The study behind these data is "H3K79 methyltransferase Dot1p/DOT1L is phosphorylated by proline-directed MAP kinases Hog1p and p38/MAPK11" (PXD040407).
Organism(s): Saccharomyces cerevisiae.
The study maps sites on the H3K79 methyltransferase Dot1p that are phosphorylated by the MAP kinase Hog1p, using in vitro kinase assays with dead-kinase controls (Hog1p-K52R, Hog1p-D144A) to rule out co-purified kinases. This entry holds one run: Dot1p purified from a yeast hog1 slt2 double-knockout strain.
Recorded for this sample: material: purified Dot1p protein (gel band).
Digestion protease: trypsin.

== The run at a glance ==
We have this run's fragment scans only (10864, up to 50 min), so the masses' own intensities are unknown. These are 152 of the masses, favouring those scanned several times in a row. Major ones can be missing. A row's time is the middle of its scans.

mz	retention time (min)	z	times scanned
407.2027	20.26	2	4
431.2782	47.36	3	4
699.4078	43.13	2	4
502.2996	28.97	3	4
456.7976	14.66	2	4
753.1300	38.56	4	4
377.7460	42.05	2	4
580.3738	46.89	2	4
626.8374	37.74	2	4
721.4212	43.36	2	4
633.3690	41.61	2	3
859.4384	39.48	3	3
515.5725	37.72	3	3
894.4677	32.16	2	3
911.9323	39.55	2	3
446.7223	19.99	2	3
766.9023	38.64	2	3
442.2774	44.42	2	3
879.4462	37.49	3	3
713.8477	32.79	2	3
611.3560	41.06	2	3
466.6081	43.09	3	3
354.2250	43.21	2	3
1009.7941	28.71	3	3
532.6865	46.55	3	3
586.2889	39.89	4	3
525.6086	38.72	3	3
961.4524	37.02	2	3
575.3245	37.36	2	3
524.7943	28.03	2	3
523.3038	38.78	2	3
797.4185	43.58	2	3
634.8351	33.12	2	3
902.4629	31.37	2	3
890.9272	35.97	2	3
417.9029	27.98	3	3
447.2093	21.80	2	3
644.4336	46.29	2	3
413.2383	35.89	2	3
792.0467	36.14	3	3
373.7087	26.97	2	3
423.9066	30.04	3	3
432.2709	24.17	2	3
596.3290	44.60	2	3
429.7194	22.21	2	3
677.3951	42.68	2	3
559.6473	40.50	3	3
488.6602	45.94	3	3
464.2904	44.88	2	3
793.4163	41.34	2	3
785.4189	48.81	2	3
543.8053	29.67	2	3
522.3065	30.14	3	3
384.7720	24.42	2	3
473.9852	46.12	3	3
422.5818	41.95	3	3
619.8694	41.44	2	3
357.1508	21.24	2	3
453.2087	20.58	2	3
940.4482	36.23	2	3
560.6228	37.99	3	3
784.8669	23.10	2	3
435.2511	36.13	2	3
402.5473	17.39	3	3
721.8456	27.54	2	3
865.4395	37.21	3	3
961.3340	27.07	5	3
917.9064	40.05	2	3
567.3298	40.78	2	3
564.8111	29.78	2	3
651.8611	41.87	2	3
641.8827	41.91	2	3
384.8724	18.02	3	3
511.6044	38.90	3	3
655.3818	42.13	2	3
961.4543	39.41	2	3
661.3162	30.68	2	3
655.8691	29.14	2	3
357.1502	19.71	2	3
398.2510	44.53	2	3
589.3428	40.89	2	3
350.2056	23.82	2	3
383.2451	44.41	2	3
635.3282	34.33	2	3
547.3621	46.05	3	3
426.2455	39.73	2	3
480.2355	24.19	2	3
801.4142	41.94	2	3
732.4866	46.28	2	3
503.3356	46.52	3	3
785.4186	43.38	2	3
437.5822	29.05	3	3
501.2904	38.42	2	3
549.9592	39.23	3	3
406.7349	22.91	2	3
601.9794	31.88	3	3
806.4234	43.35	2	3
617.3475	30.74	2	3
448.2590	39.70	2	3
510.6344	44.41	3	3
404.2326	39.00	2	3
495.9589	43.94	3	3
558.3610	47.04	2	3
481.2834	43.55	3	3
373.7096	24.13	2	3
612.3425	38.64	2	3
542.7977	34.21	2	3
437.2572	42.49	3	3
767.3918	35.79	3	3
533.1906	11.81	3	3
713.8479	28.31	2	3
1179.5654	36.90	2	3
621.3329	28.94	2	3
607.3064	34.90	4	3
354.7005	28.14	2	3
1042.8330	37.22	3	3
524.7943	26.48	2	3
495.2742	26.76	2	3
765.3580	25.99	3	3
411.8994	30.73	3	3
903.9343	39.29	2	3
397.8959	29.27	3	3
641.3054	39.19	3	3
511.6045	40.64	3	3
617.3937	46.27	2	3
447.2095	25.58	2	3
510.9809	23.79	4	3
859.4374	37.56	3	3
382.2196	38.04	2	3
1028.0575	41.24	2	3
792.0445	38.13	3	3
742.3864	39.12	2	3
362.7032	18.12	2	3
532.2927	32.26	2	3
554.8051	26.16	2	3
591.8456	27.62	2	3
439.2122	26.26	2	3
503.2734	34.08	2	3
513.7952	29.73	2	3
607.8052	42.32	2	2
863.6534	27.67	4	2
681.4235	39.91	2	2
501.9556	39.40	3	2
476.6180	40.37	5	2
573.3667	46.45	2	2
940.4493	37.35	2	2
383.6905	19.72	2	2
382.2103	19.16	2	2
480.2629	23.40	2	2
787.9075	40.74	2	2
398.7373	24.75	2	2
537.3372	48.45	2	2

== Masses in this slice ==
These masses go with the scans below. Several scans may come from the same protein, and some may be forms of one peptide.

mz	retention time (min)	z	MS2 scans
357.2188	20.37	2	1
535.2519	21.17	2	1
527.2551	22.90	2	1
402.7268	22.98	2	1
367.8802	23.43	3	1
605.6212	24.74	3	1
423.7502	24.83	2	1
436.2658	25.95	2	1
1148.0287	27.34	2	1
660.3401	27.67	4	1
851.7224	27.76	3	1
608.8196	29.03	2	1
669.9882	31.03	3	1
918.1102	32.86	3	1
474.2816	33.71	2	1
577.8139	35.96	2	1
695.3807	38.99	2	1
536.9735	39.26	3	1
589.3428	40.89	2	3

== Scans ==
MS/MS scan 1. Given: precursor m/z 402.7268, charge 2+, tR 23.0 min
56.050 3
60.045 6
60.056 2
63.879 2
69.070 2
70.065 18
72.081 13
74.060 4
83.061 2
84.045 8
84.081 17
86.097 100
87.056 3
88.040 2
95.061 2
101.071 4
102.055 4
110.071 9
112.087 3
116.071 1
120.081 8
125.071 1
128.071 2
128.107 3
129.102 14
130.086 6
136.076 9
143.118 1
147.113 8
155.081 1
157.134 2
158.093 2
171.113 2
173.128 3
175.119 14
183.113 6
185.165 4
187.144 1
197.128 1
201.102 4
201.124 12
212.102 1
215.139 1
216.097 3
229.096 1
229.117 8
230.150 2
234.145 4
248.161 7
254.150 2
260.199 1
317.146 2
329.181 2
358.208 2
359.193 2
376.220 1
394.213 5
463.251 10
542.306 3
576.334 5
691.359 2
Sequence: LDISQTK
ID confidence: 0.99
Also possible: none
Assignments: y1 at 147.113, y2 at 248.161, y3 at 376.220, y4 at 463.251, y5 at 576.334, y6 at 691.359, b2 at 229.117, y1-H2O at 129.102, y1-NH3 at 130.086, y2-H2O at 230.150, y3-H2O at 358.208, y3-NH3 at 359.193, a2 at 201.124, precursor-NH3^2+ at 394.213, internal SQ at 216.097, internal SQT at 317.146, internal ISQ at 329.181, imm. S at 60.045, imm. T at 74.060, imm. Q-NH3 at 84.045, imm. K-NH3 at 84.081, imm. L/I at 86.097, imm. D at 88.040, imm. Q at 101.071

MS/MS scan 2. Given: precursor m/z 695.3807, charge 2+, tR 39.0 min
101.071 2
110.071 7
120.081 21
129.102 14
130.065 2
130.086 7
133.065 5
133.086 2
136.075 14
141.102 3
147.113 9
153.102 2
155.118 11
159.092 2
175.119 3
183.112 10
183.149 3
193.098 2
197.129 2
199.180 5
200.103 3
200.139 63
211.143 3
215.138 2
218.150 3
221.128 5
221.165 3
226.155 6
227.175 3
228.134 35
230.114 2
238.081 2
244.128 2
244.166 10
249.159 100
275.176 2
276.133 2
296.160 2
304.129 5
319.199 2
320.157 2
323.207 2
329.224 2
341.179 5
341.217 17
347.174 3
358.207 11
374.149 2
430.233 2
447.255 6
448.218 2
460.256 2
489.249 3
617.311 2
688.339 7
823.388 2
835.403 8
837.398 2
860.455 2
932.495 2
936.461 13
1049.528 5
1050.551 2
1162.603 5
Sequence: NILLTFAQMNPK
ID confidence: 0.99
Also possible: none
Assignments: y1 at 147.113, y2 at 244.166, y3 at 358.207, y4 at 489.249, y5 at 617.311, y6 at 688.339, y7 at 835.403, y8 at 936.461, y9 at 1049.528, b2 at 228.134, b3 at 341.217, y1-H2O at 129.102, y1-NH3 at 130.086, y2-H2O at 226.155, y3-NH3 at 341.179, b3-H2O at 323.207, a2 at 200.139, internal LT-H2O at 197.129, internal IL-CO at 199.180, internal AQ at 200.103, internal LT at 215.138, internal IL at 227.175, internal FAQ at 347.174, internal QMN at 374.149, internal TFAQ at 448.218, imm. Q at 101.071, imm. F at 120.081

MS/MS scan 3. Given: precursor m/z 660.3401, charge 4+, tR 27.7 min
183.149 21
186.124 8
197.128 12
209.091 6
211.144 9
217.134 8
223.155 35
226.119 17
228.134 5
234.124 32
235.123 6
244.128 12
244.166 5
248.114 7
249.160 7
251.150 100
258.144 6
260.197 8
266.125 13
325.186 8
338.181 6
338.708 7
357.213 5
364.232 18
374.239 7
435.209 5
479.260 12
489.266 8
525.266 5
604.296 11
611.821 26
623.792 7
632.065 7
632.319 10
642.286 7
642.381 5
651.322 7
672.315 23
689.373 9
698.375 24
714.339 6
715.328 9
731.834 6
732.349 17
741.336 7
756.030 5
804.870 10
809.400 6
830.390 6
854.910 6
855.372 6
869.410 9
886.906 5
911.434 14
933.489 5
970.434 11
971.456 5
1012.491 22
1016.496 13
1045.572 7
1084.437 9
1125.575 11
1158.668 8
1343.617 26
Sequence: LHIDKPINVGAHPFETHQDDNIK
ID confidence: 0.99
Also possible: none
Assignments: y2 at 260.197, y3 at 374.239, y4 at 489.266, y5 at 604.296, y6 at 732.349, y7 at 869.410, y7^2+ at 435.209, y10^2+ at 623.792, y11 at 1343.617, y11^2+ at 672.315, y14^2+ at 804.870, y16^2+ at 911.434, y18^2+ at 1016.496, y22^4+ at 632.065, b2 at 251.150, b3 at 364.232, b4 at 479.260, b11 at 1158.668, y3-NH3 at 357.213, y6-H2O at 714.339, y6-NH3 at 715.328, y12-H2O^2+ at 731.834, a2 at 223.155, internal PI-CO at 183.149, internal PI at 211.144, internal IN at 228.134, internal DK at 244.128, internal HQ at 266.125, internal PIN at 325.186, y22^4+ M+1 at 632.319

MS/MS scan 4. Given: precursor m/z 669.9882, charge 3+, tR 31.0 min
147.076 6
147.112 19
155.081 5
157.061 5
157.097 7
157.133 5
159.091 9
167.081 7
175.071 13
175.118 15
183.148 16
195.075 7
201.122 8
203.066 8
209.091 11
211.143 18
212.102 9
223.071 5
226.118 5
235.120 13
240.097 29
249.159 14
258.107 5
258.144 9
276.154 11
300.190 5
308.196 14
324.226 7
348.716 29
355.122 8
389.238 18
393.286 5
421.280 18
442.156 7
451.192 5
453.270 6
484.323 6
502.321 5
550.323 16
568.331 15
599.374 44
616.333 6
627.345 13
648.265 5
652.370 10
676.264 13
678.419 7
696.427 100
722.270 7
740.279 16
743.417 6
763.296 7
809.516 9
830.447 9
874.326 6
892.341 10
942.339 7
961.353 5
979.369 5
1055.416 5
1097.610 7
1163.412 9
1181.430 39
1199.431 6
Sequence: EQDSPHSESSDLPPILEK
ID confidence: 0.90
Also possible: none
Assignments: y1 at 147.112, y2 at 276.154, y3 at 389.238, y4 at 502.321, y5 at 599.374, y5^2+ at 300.190, y6 at 696.427, y6^2+ at 348.716, y7 at 809.516, b2 at 258.107, b11 at 1199.431, y2-H2O at 258.144, y6-H2O at 678.419, b2-H2O at 240.097, b3-H2O at 355.122, b4-H2O at 442.156, b6-H2O at 676.264, b7-H2O at 763.296, b8-H2O at 892.341, b9-H2O at 979.369, b11-H2O at 1181.430, internal SS-CO at 147.076, internal SS-H2O at 157.061, internal SS at 175.071, internal LP-CO at 183.148, internal DS at 203.066, internal LP at 211.143, internal PH at 235.120, internal LPP at 308.196, internal PIL at 324.226, internal LPPI at 421.280, internal PHSE at 451.192, internal PILE at 453.270, internal PPILE at 550.323

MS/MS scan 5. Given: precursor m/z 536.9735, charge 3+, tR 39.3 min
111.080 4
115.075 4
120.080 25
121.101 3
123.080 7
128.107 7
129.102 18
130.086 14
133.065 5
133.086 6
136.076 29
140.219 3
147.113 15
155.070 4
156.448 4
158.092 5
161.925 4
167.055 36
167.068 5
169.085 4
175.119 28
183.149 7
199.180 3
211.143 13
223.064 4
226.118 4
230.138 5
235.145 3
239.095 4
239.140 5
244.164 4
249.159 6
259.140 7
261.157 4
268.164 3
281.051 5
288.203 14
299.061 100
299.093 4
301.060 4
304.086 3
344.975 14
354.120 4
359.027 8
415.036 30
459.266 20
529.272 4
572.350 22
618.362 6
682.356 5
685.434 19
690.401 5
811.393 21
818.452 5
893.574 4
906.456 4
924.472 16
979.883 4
Sequence: EGRPLEELLLNGLR
ID confidence: 0.99
Also possible: none
Assignments: y1 at 175.119, y2 at 288.203, y4 at 459.266, y4^2+ at 230.138, y5 at 572.350, y6 at 685.434, b6 at 682.356, b7 at 811.393, b8 at 924.472, y1-NH3 at 158.092

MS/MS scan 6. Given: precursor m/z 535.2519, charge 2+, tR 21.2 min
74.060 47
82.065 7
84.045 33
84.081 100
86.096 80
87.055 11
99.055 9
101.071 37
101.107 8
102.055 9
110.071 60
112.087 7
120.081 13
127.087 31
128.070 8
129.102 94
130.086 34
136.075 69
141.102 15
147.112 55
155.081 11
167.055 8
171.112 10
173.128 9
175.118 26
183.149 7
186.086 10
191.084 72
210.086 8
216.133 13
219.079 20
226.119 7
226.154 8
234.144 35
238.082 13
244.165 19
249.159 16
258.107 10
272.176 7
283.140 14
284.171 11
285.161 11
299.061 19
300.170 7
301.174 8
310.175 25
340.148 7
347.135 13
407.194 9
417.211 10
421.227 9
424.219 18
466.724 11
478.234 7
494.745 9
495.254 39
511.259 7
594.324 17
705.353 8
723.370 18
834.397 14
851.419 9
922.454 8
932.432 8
Sequence: M(ox)AQEVANYK
ID confidence: 0.99
Also possible: none
Assignments: y1 at 147.112, y2 at 310.175, y3 at 424.219, y4 at 495.254, y5 at 594.324, y6 at 723.370, y7 at 851.419, y8 at 922.454, b2 at 219.079, b3 at 347.135, y1-H2O at 129.102, y1-NH3 at 130.086, y3-NH3 at 407.194, y4-NH3 at 478.234, y6-H2O at 705.353, y7-NH3 at 834.397, y7-H2O^2+ at 417.211, b2-CH4SO at 155.081, b3-CH4SO at 283.140, a2 at 191.084, imm. E-H2O at 84.045, imm. K-NH3 at 84.081, imm. N at 87.055, imm. Q at 101.071, imm. K at 101.107, imm. E at 102.055, imm. Y at 136.075

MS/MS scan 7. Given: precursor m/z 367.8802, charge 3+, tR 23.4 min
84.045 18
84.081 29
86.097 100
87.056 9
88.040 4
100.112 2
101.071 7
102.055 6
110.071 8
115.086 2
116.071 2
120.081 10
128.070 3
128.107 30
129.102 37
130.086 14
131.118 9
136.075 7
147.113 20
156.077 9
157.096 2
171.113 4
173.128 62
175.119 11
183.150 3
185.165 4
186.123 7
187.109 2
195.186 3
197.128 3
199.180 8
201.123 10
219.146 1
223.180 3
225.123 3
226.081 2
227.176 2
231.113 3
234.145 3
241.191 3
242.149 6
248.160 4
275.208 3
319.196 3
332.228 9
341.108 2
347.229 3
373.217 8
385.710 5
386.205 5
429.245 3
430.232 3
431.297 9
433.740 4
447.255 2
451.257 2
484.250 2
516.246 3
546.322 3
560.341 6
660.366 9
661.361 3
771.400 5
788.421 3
Sequence: SLLQNDVGKK
ID confidence: 0.99
Also possible: none
Assignments: y1 at 147.113, y2 at 275.208, y3 at 332.228, y4 at 431.297, y5 at 546.322, y6 at 660.366, y7 at 788.421, y8^2+ at 451.257, b2 at 201.123, y1-H2O at 129.102, y1-NH3 at 130.086, y7-NH3 at 771.400, y7-H2O^2+ at 385.710, y7-NH3^2+ at 386.205, a2 at 173.128, internal VG at 157.096, internal GK at 186.123, internal LL-CO at 199.180, internal LL at 227.176, internal LQ at 242.149, imm. Q-NH3 at 84.045, imm. K-NH3 at 84.081, imm. L/I at 86.097, imm. N at 87.056, imm. D at 88.040, imm. Q at 101.071

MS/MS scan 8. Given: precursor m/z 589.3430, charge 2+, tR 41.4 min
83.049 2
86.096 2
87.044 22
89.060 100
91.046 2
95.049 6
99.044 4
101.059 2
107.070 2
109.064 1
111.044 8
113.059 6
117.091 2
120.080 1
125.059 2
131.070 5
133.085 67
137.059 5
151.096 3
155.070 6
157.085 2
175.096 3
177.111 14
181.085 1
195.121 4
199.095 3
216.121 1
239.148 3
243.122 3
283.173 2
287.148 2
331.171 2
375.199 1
Sequence: no peptide assigned

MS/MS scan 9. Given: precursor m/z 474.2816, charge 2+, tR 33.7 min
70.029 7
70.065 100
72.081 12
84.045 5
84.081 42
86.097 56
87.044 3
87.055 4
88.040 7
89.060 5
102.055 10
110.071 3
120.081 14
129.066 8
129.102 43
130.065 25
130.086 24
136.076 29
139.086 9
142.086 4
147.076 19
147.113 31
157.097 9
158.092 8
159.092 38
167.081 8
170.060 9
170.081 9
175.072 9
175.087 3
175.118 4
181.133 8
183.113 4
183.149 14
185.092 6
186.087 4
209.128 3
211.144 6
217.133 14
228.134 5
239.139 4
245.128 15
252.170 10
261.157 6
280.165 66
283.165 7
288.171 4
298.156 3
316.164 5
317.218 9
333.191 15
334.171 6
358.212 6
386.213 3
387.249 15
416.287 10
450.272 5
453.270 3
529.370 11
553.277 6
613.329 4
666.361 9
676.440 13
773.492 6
Sequence: SSPFIVGLK
ID confidence: 0.99
Also possible: none
Assignments: y1 at 147.113, y3 at 317.218, y4 at 416.287, y5 at 529.370, y6 at 676.440, y7 at 773.492, y7^2+ at 387.249, b2 at 175.072, y1-H2O at 129.102, y1-NH3 at 130.086, b6-H2O at 613.329, a2 at 147.076, internal PFI at 358.212, imm. P at 70.065, imm. V at 72.081, imm. K-NH3 at 84.081, imm. L/I at 86.097, imm. F at 120.081

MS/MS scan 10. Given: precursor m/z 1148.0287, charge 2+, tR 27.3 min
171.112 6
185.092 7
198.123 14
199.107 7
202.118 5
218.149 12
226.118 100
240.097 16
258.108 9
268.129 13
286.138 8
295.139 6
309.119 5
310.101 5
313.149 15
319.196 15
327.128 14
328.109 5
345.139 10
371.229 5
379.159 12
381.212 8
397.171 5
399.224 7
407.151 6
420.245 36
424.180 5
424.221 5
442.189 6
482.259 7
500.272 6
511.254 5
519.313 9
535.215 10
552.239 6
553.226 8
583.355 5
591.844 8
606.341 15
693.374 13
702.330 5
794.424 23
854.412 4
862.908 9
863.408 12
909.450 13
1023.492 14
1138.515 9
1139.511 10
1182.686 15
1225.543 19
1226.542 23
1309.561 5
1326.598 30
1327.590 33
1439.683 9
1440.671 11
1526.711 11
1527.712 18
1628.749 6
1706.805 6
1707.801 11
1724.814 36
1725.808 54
Sequence: unidentified

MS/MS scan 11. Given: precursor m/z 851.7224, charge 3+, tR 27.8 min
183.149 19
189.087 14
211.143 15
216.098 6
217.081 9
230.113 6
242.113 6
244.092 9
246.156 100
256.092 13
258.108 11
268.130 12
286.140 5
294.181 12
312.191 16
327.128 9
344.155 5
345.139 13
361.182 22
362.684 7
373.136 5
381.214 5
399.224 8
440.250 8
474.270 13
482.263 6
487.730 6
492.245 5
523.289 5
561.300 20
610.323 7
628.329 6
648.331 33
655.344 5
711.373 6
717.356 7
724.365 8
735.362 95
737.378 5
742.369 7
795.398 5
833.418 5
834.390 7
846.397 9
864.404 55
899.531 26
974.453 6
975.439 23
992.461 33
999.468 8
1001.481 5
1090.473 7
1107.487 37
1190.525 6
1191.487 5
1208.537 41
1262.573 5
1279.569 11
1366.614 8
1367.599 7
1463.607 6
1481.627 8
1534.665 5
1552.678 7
Sequence: TSPLTGATNSAADSATDQESSSLDAR
ID confidence: 0.99
Also possible: none
Assignments: y2 at 246.156, y3 at 361.182, y4 at 474.270, y5 at 561.300, y6 at 648.331, y7 at 735.362, y8 at 864.404, y9 at 992.461, y10 at 1107.487, y11 at 1208.537, y12 at 1279.569, y13 at 1366.614, y14 at 1481.627, y15 at 1552.678, b2 at 189.087, b3 at 286.140, b4 at 399.224, b7 at 628.329, b11 at 1001.481, y3-NH3 at 344.155, y7-H2O at 717.356, y8-H2O at 846.397, y9-H2O at 974.453, y9-NH3 at 975.439, y9-H2O^2+ at 487.730, y10-NH3 at 1090.473, y11-H2O at 1190.525, y14-H2O at 1463.607, y15-H2O at 1534.665, b3-H2O at 268.130, b4-H2O at 381.214, b5-H2O at 482.263, b7-H2O at 610.323, b8-H2O at 711.373, internal PL-CO at 183.149, internal PL at 211.143, internal TN at 216.098, internal TD at 217.081, internal TGA at 230.113, internal DQ at 244.092, internal QE at 258.108, internal PLT-H2O at 294.181, internal PLT at 312.191, internal TDQ-H2O at 327.128, internal TDQ at 345.139, internal DQE at 373.136, internal PLTGA at 440.250

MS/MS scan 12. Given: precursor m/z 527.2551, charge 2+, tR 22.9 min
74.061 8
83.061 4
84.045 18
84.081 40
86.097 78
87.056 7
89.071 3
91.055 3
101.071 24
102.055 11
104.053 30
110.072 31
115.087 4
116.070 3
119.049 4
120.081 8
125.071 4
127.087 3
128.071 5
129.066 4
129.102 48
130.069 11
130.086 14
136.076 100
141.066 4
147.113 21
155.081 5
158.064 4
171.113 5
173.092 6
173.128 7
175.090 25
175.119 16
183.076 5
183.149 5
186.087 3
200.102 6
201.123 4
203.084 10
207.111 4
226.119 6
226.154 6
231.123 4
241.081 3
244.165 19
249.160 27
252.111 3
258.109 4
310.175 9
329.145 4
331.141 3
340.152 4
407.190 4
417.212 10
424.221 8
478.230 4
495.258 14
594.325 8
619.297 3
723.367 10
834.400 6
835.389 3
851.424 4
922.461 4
Relative to scan 6, the neutral mass is about 15.99 Da lighter. The peaks in common include that scan's y1, y2, y3, y4, y5, y6, y7 and y8. Shifted by that mass: scan 6's b2 to 203.084, b3 to 331.141.
Sequence: MAQEVANYK
ID confidence: 0.99
Also possible: none
Assignments: y1 at 147.113, y2 at 310.175, y3 at 424.221, y4 at 495.258, y5 at 594.325, y6 at 723.367, y7 at 851.424, y8 at 922.461, b2 at 203.084, b3 at 331.141, y1-H2O at 129.102, y1-NH3 at 130.086, y3-NH3 at 407.190, y4-NH3 at 478.230, y7-NH3 at 834.400, y7-H2O^2+ at 417.212, a2 at 175.090, internal AQE at 329.145, imm. E-H2O at 84.045, imm. K-NH3 at 84.081, imm. N at 87.056, imm. Q at 101.071, imm. E at 102.055, imm. M at 104.053, imm. Y at 136.076

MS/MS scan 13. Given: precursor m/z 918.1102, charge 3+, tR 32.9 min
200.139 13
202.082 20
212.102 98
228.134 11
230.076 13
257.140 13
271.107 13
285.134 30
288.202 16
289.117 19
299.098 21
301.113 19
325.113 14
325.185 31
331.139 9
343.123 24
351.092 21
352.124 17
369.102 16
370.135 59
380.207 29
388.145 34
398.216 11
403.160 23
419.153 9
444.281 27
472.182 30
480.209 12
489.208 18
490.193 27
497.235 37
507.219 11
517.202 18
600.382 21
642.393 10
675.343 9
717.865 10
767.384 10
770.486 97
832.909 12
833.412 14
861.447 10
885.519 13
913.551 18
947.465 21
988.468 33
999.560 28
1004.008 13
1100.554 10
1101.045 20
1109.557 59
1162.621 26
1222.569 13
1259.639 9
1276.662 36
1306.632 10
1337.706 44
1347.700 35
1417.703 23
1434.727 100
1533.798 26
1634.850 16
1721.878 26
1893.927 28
Sequence: ADNSFPNIGDSTVSANYNDGIRPSLK
ID confidence: 0.99
Also possible: none
Assignments: y4 at 444.281, y5 at 600.382, y7 at 770.486, y8 at 885.519, y9 at 999.560, y10 at 1162.621, y11 at 1276.662, y12 at 1347.700, y13 at 1434.727, y13^2+ at 717.865, y14 at 1533.798, y15 at 1634.850, y16 at 1721.878, y16^2+ at 861.447, y18 at 1893.927, y18^2+ at 947.465, y19^2+ at 1004.008, y21^2+ at 1109.557, b3 at 301.113, b4 at 388.145, y11-NH3 at 1259.639, y13-NH3 at 1417.703, y21-H2O^2+ at 1100.554, y21-NH3^2+ at 1101.045, b4-H2O at 370.135, b5-H2O at 517.202, internal NI-CO at 200.139, internal NS at 202.082, internal PN at 212.102, internal NI at 228.134, internal DN at 230.076, internal PNI at 325.185, internal PNIGD at 497.235

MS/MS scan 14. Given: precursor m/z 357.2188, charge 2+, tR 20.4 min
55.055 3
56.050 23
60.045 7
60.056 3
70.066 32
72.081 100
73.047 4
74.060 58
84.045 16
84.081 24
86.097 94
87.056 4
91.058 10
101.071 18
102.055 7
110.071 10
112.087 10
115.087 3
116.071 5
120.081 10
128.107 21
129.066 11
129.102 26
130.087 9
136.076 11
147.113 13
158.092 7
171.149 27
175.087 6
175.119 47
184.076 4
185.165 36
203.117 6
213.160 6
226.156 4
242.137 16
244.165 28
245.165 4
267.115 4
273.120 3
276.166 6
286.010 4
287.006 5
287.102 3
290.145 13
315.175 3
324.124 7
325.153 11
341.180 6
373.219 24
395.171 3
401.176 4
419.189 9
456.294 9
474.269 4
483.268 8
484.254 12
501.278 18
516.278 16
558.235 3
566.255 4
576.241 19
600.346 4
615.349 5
Sequence: unknown

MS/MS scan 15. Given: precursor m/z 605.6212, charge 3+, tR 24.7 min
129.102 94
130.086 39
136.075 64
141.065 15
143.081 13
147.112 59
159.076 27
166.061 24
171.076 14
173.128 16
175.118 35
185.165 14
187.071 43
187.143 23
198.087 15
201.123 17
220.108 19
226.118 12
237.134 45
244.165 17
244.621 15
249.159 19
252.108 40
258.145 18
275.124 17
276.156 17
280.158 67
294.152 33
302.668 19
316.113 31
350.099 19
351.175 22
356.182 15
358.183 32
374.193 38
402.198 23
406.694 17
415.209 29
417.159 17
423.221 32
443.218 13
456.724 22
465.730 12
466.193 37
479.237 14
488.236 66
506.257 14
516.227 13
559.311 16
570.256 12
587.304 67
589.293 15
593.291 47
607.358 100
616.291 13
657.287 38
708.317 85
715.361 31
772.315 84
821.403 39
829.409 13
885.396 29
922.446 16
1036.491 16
Sequence: VHHNVQNTIDSM(ox)FEK
ID confidence: 0.99
Also possible: none
Assignments: y1 at 147.112, y2 at 276.156, y3 at 423.221, y4 at 570.256, y5 at 657.287, y6 at 772.315, y7 at 885.396, b2 at 237.134, b3 at 374.193, b4 at 488.236, b4^2+ at 244.621, b5 at 587.304, b5^2+ at 294.152, b6 at 715.361, b6^2+ at 358.183, b7 at 829.409, b7^2+ at 415.209, b8^2+ at 465.730, y1-H2O at 129.102, y1-NH3 at 130.086, y2-H2O at 258.145, y4-CH4SO at 506.257, y5-CH4SO at 593.291, y6-CH4SO at 708.317, y7-CH4SO at 821.403, y8-CH4SO at 922.446, y9-CH4SO at 1036.491, b3-H2O at 356.182, b7-NH3^2+ at 406.694, b8-H2O^2+ at 456.724, a5 at 559.311, internal DSM(ox) at 350.099, internal HNV at 351.175, internal HNVQ at 479.237

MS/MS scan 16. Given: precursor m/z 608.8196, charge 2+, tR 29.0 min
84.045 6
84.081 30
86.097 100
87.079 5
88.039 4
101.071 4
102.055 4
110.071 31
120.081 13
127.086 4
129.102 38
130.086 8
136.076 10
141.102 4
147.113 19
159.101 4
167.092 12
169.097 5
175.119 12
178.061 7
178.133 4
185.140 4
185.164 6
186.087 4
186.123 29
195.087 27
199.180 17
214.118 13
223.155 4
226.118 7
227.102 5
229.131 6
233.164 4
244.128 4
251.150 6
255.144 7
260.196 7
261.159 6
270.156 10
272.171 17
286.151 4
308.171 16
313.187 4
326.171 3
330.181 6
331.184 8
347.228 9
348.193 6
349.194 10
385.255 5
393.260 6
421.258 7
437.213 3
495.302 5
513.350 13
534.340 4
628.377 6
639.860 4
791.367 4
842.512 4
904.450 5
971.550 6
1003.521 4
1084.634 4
Sequence: NVVINEQSWK
ID confidence: 0.90
Also possible: none
Assignments: y1 at 147.113, y6 at 791.367, y7 at 904.450, y8 at 1003.521, b2 at 214.118, b3 at 313.187, y1-H2O at 129.102, y1-NH3 at 130.086, a2 at 186.123, imm. E-H2O at 84.045, imm. K-NH3 at 84.081, imm. L/I at 86.097, imm. Q at 101.071, imm. E at 102.055

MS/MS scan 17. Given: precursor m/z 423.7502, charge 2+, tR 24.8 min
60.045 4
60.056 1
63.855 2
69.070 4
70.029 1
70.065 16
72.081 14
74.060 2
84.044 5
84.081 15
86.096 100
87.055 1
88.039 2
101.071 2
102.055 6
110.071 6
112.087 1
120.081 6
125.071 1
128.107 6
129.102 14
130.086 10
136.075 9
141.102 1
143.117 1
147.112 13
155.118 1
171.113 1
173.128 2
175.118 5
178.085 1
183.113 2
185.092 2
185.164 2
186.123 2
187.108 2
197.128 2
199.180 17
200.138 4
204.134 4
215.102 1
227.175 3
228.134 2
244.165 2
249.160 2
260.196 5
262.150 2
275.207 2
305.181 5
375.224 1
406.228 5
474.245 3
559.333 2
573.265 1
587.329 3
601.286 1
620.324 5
Sequence: IIDVTTGK
ID confidence: 0.99
Also possible: none
Assignments: y1 at 147.112, y2 at 204.134, y3 at 305.181, y4 at 406.228, y6 at 620.324, b2 at 227.175, y1-H2O at 129.102, y1-NH3 at 130.086, y2-H2O at 186.123, y2-NH3 at 187.108, a2 at 199.180, internal DV at 215.102, imm. V at 72.081, imm. T at 74.060, imm. K-NH3 at 84.081, imm. L/I at 86.096, imm. D at 88.039

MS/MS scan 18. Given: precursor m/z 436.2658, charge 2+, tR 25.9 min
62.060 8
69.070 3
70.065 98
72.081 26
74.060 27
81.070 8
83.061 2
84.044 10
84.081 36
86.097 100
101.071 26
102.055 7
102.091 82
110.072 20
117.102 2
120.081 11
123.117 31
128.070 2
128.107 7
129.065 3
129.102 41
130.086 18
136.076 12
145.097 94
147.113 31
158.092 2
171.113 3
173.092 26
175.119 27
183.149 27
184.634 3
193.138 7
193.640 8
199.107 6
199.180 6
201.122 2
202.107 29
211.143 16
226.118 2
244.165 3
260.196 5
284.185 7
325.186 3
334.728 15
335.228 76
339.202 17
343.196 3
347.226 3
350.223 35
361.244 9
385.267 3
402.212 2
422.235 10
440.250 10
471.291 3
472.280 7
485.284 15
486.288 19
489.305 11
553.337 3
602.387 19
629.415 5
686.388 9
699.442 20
Sequence: TAPLQTLK
ID confidence: 0.99
Also possible: none
Assignments: y1 at 147.113, y2 at 260.196, y3 at 361.244, y4 at 489.305, y5 at 602.387, y6 at 699.442, y6^2+ at 350.223, b2 at 173.092, y1-H2O at 129.102, y1-NH3 at 130.086, y4-H2O at 471.291, y4-NH3 at 472.280, a1 at 74.060, a2 at 145.097, internal PL-CO at 183.149, internal PL at 211.143, internal LQT-H2O at 325.186, internal PLQ at 339.202, internal LQT at 343.196, internal PLQT at 440.250, internal PLQTL at 553.337, imm. P at 70.065, imm. Q-NH3 at 84.044, imm. K-NH3 at 84.081, imm. L/I at 86.097, imm. Q at 101.071

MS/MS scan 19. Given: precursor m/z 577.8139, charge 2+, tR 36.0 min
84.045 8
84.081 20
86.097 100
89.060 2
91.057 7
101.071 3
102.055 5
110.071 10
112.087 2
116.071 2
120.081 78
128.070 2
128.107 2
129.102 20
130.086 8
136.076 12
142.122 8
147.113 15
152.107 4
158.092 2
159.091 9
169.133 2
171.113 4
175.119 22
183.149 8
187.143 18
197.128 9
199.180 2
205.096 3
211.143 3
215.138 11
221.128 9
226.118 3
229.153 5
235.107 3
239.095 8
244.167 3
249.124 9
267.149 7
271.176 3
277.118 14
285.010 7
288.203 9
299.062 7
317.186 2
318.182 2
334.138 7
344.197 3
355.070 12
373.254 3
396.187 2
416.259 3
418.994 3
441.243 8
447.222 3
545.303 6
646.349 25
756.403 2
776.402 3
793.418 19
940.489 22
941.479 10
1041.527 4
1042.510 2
Sequence: LTFFTEQLR
ID confidence: 0.99
Also possible: none
Assignments: y1 at 175.119, y2 at 288.203, y3 at 416.259, y4 at 545.303, y5 at 646.349, y6 at 793.418, y7 at 940.489, y8 at 1041.527, b2 at 215.138, y1-NH3 at 158.092, y2-NH3 at 271.176, y6-NH3 at 776.402, b2-H2O at 197.128, b3-H2O at 344.197, a2 at 187.143, internal TF-CO at 221.128, internal TF at 249.124, imm. E-H2O at 84.045, imm. L/I at 86.097, imm. Q at 101.071, imm. E at 102.055, imm. R-NH3 at 112.087, imm. F at 120.081

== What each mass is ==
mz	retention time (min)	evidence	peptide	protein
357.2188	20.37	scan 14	no label	-
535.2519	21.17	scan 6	M(ox)AQEVANYK	HER1
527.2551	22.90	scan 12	MAQEVANYK	HER1
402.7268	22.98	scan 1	LDISQTK	HER1 (or a close relative)
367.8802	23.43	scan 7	SLLQNDVGKK	HER1
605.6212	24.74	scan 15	VHHNVQNTIDSM(ox)FEK	HER1
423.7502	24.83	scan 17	IIDVTTGK	HER1
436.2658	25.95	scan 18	TAPLQTLK	HER1
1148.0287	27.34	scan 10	no label	-
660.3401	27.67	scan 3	LHIDKPINVGAHPFETHQDDNIK	HER1
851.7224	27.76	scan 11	TSPLTGATNSAADSATDQESSSLDAR	HER1
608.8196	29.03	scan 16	NVVINEQSWK	HER1
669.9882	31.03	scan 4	EQDSPHSESSDLPPILEK	HER1
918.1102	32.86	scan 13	ADNSFPNIGDSTVSANYNDGIRPSLK	HER1
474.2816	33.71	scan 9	SSPFIVGLK	SCH9
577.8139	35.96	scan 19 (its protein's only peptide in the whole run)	LTFFTEQLR	TDA9 (rests on one peptide)
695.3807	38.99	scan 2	NILLTFAQMNPK	HER1
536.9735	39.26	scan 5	EGRPLEELLLNGLR	HER1
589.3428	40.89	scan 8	probably an ethoxylated polymer, in a series with steps of C2H4O	-

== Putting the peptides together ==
- Scans 1, 2, 3, 4, 5, 6, 7, 11, 12, 13, 15, 16, 17 and 18: 13 peptides of HMG2-induced ER-remodeling protein 1 (HER1, Q12276). These scans cover residues 274-291, 403-411, 417-442, 446-468, 504-511, 569-578, 593-599, 626-639, 650-661, 928-937, 950-964, 1010-1035 and 1067-1074 of its 1246 residues. 1 of the peptides could also come from a close relative.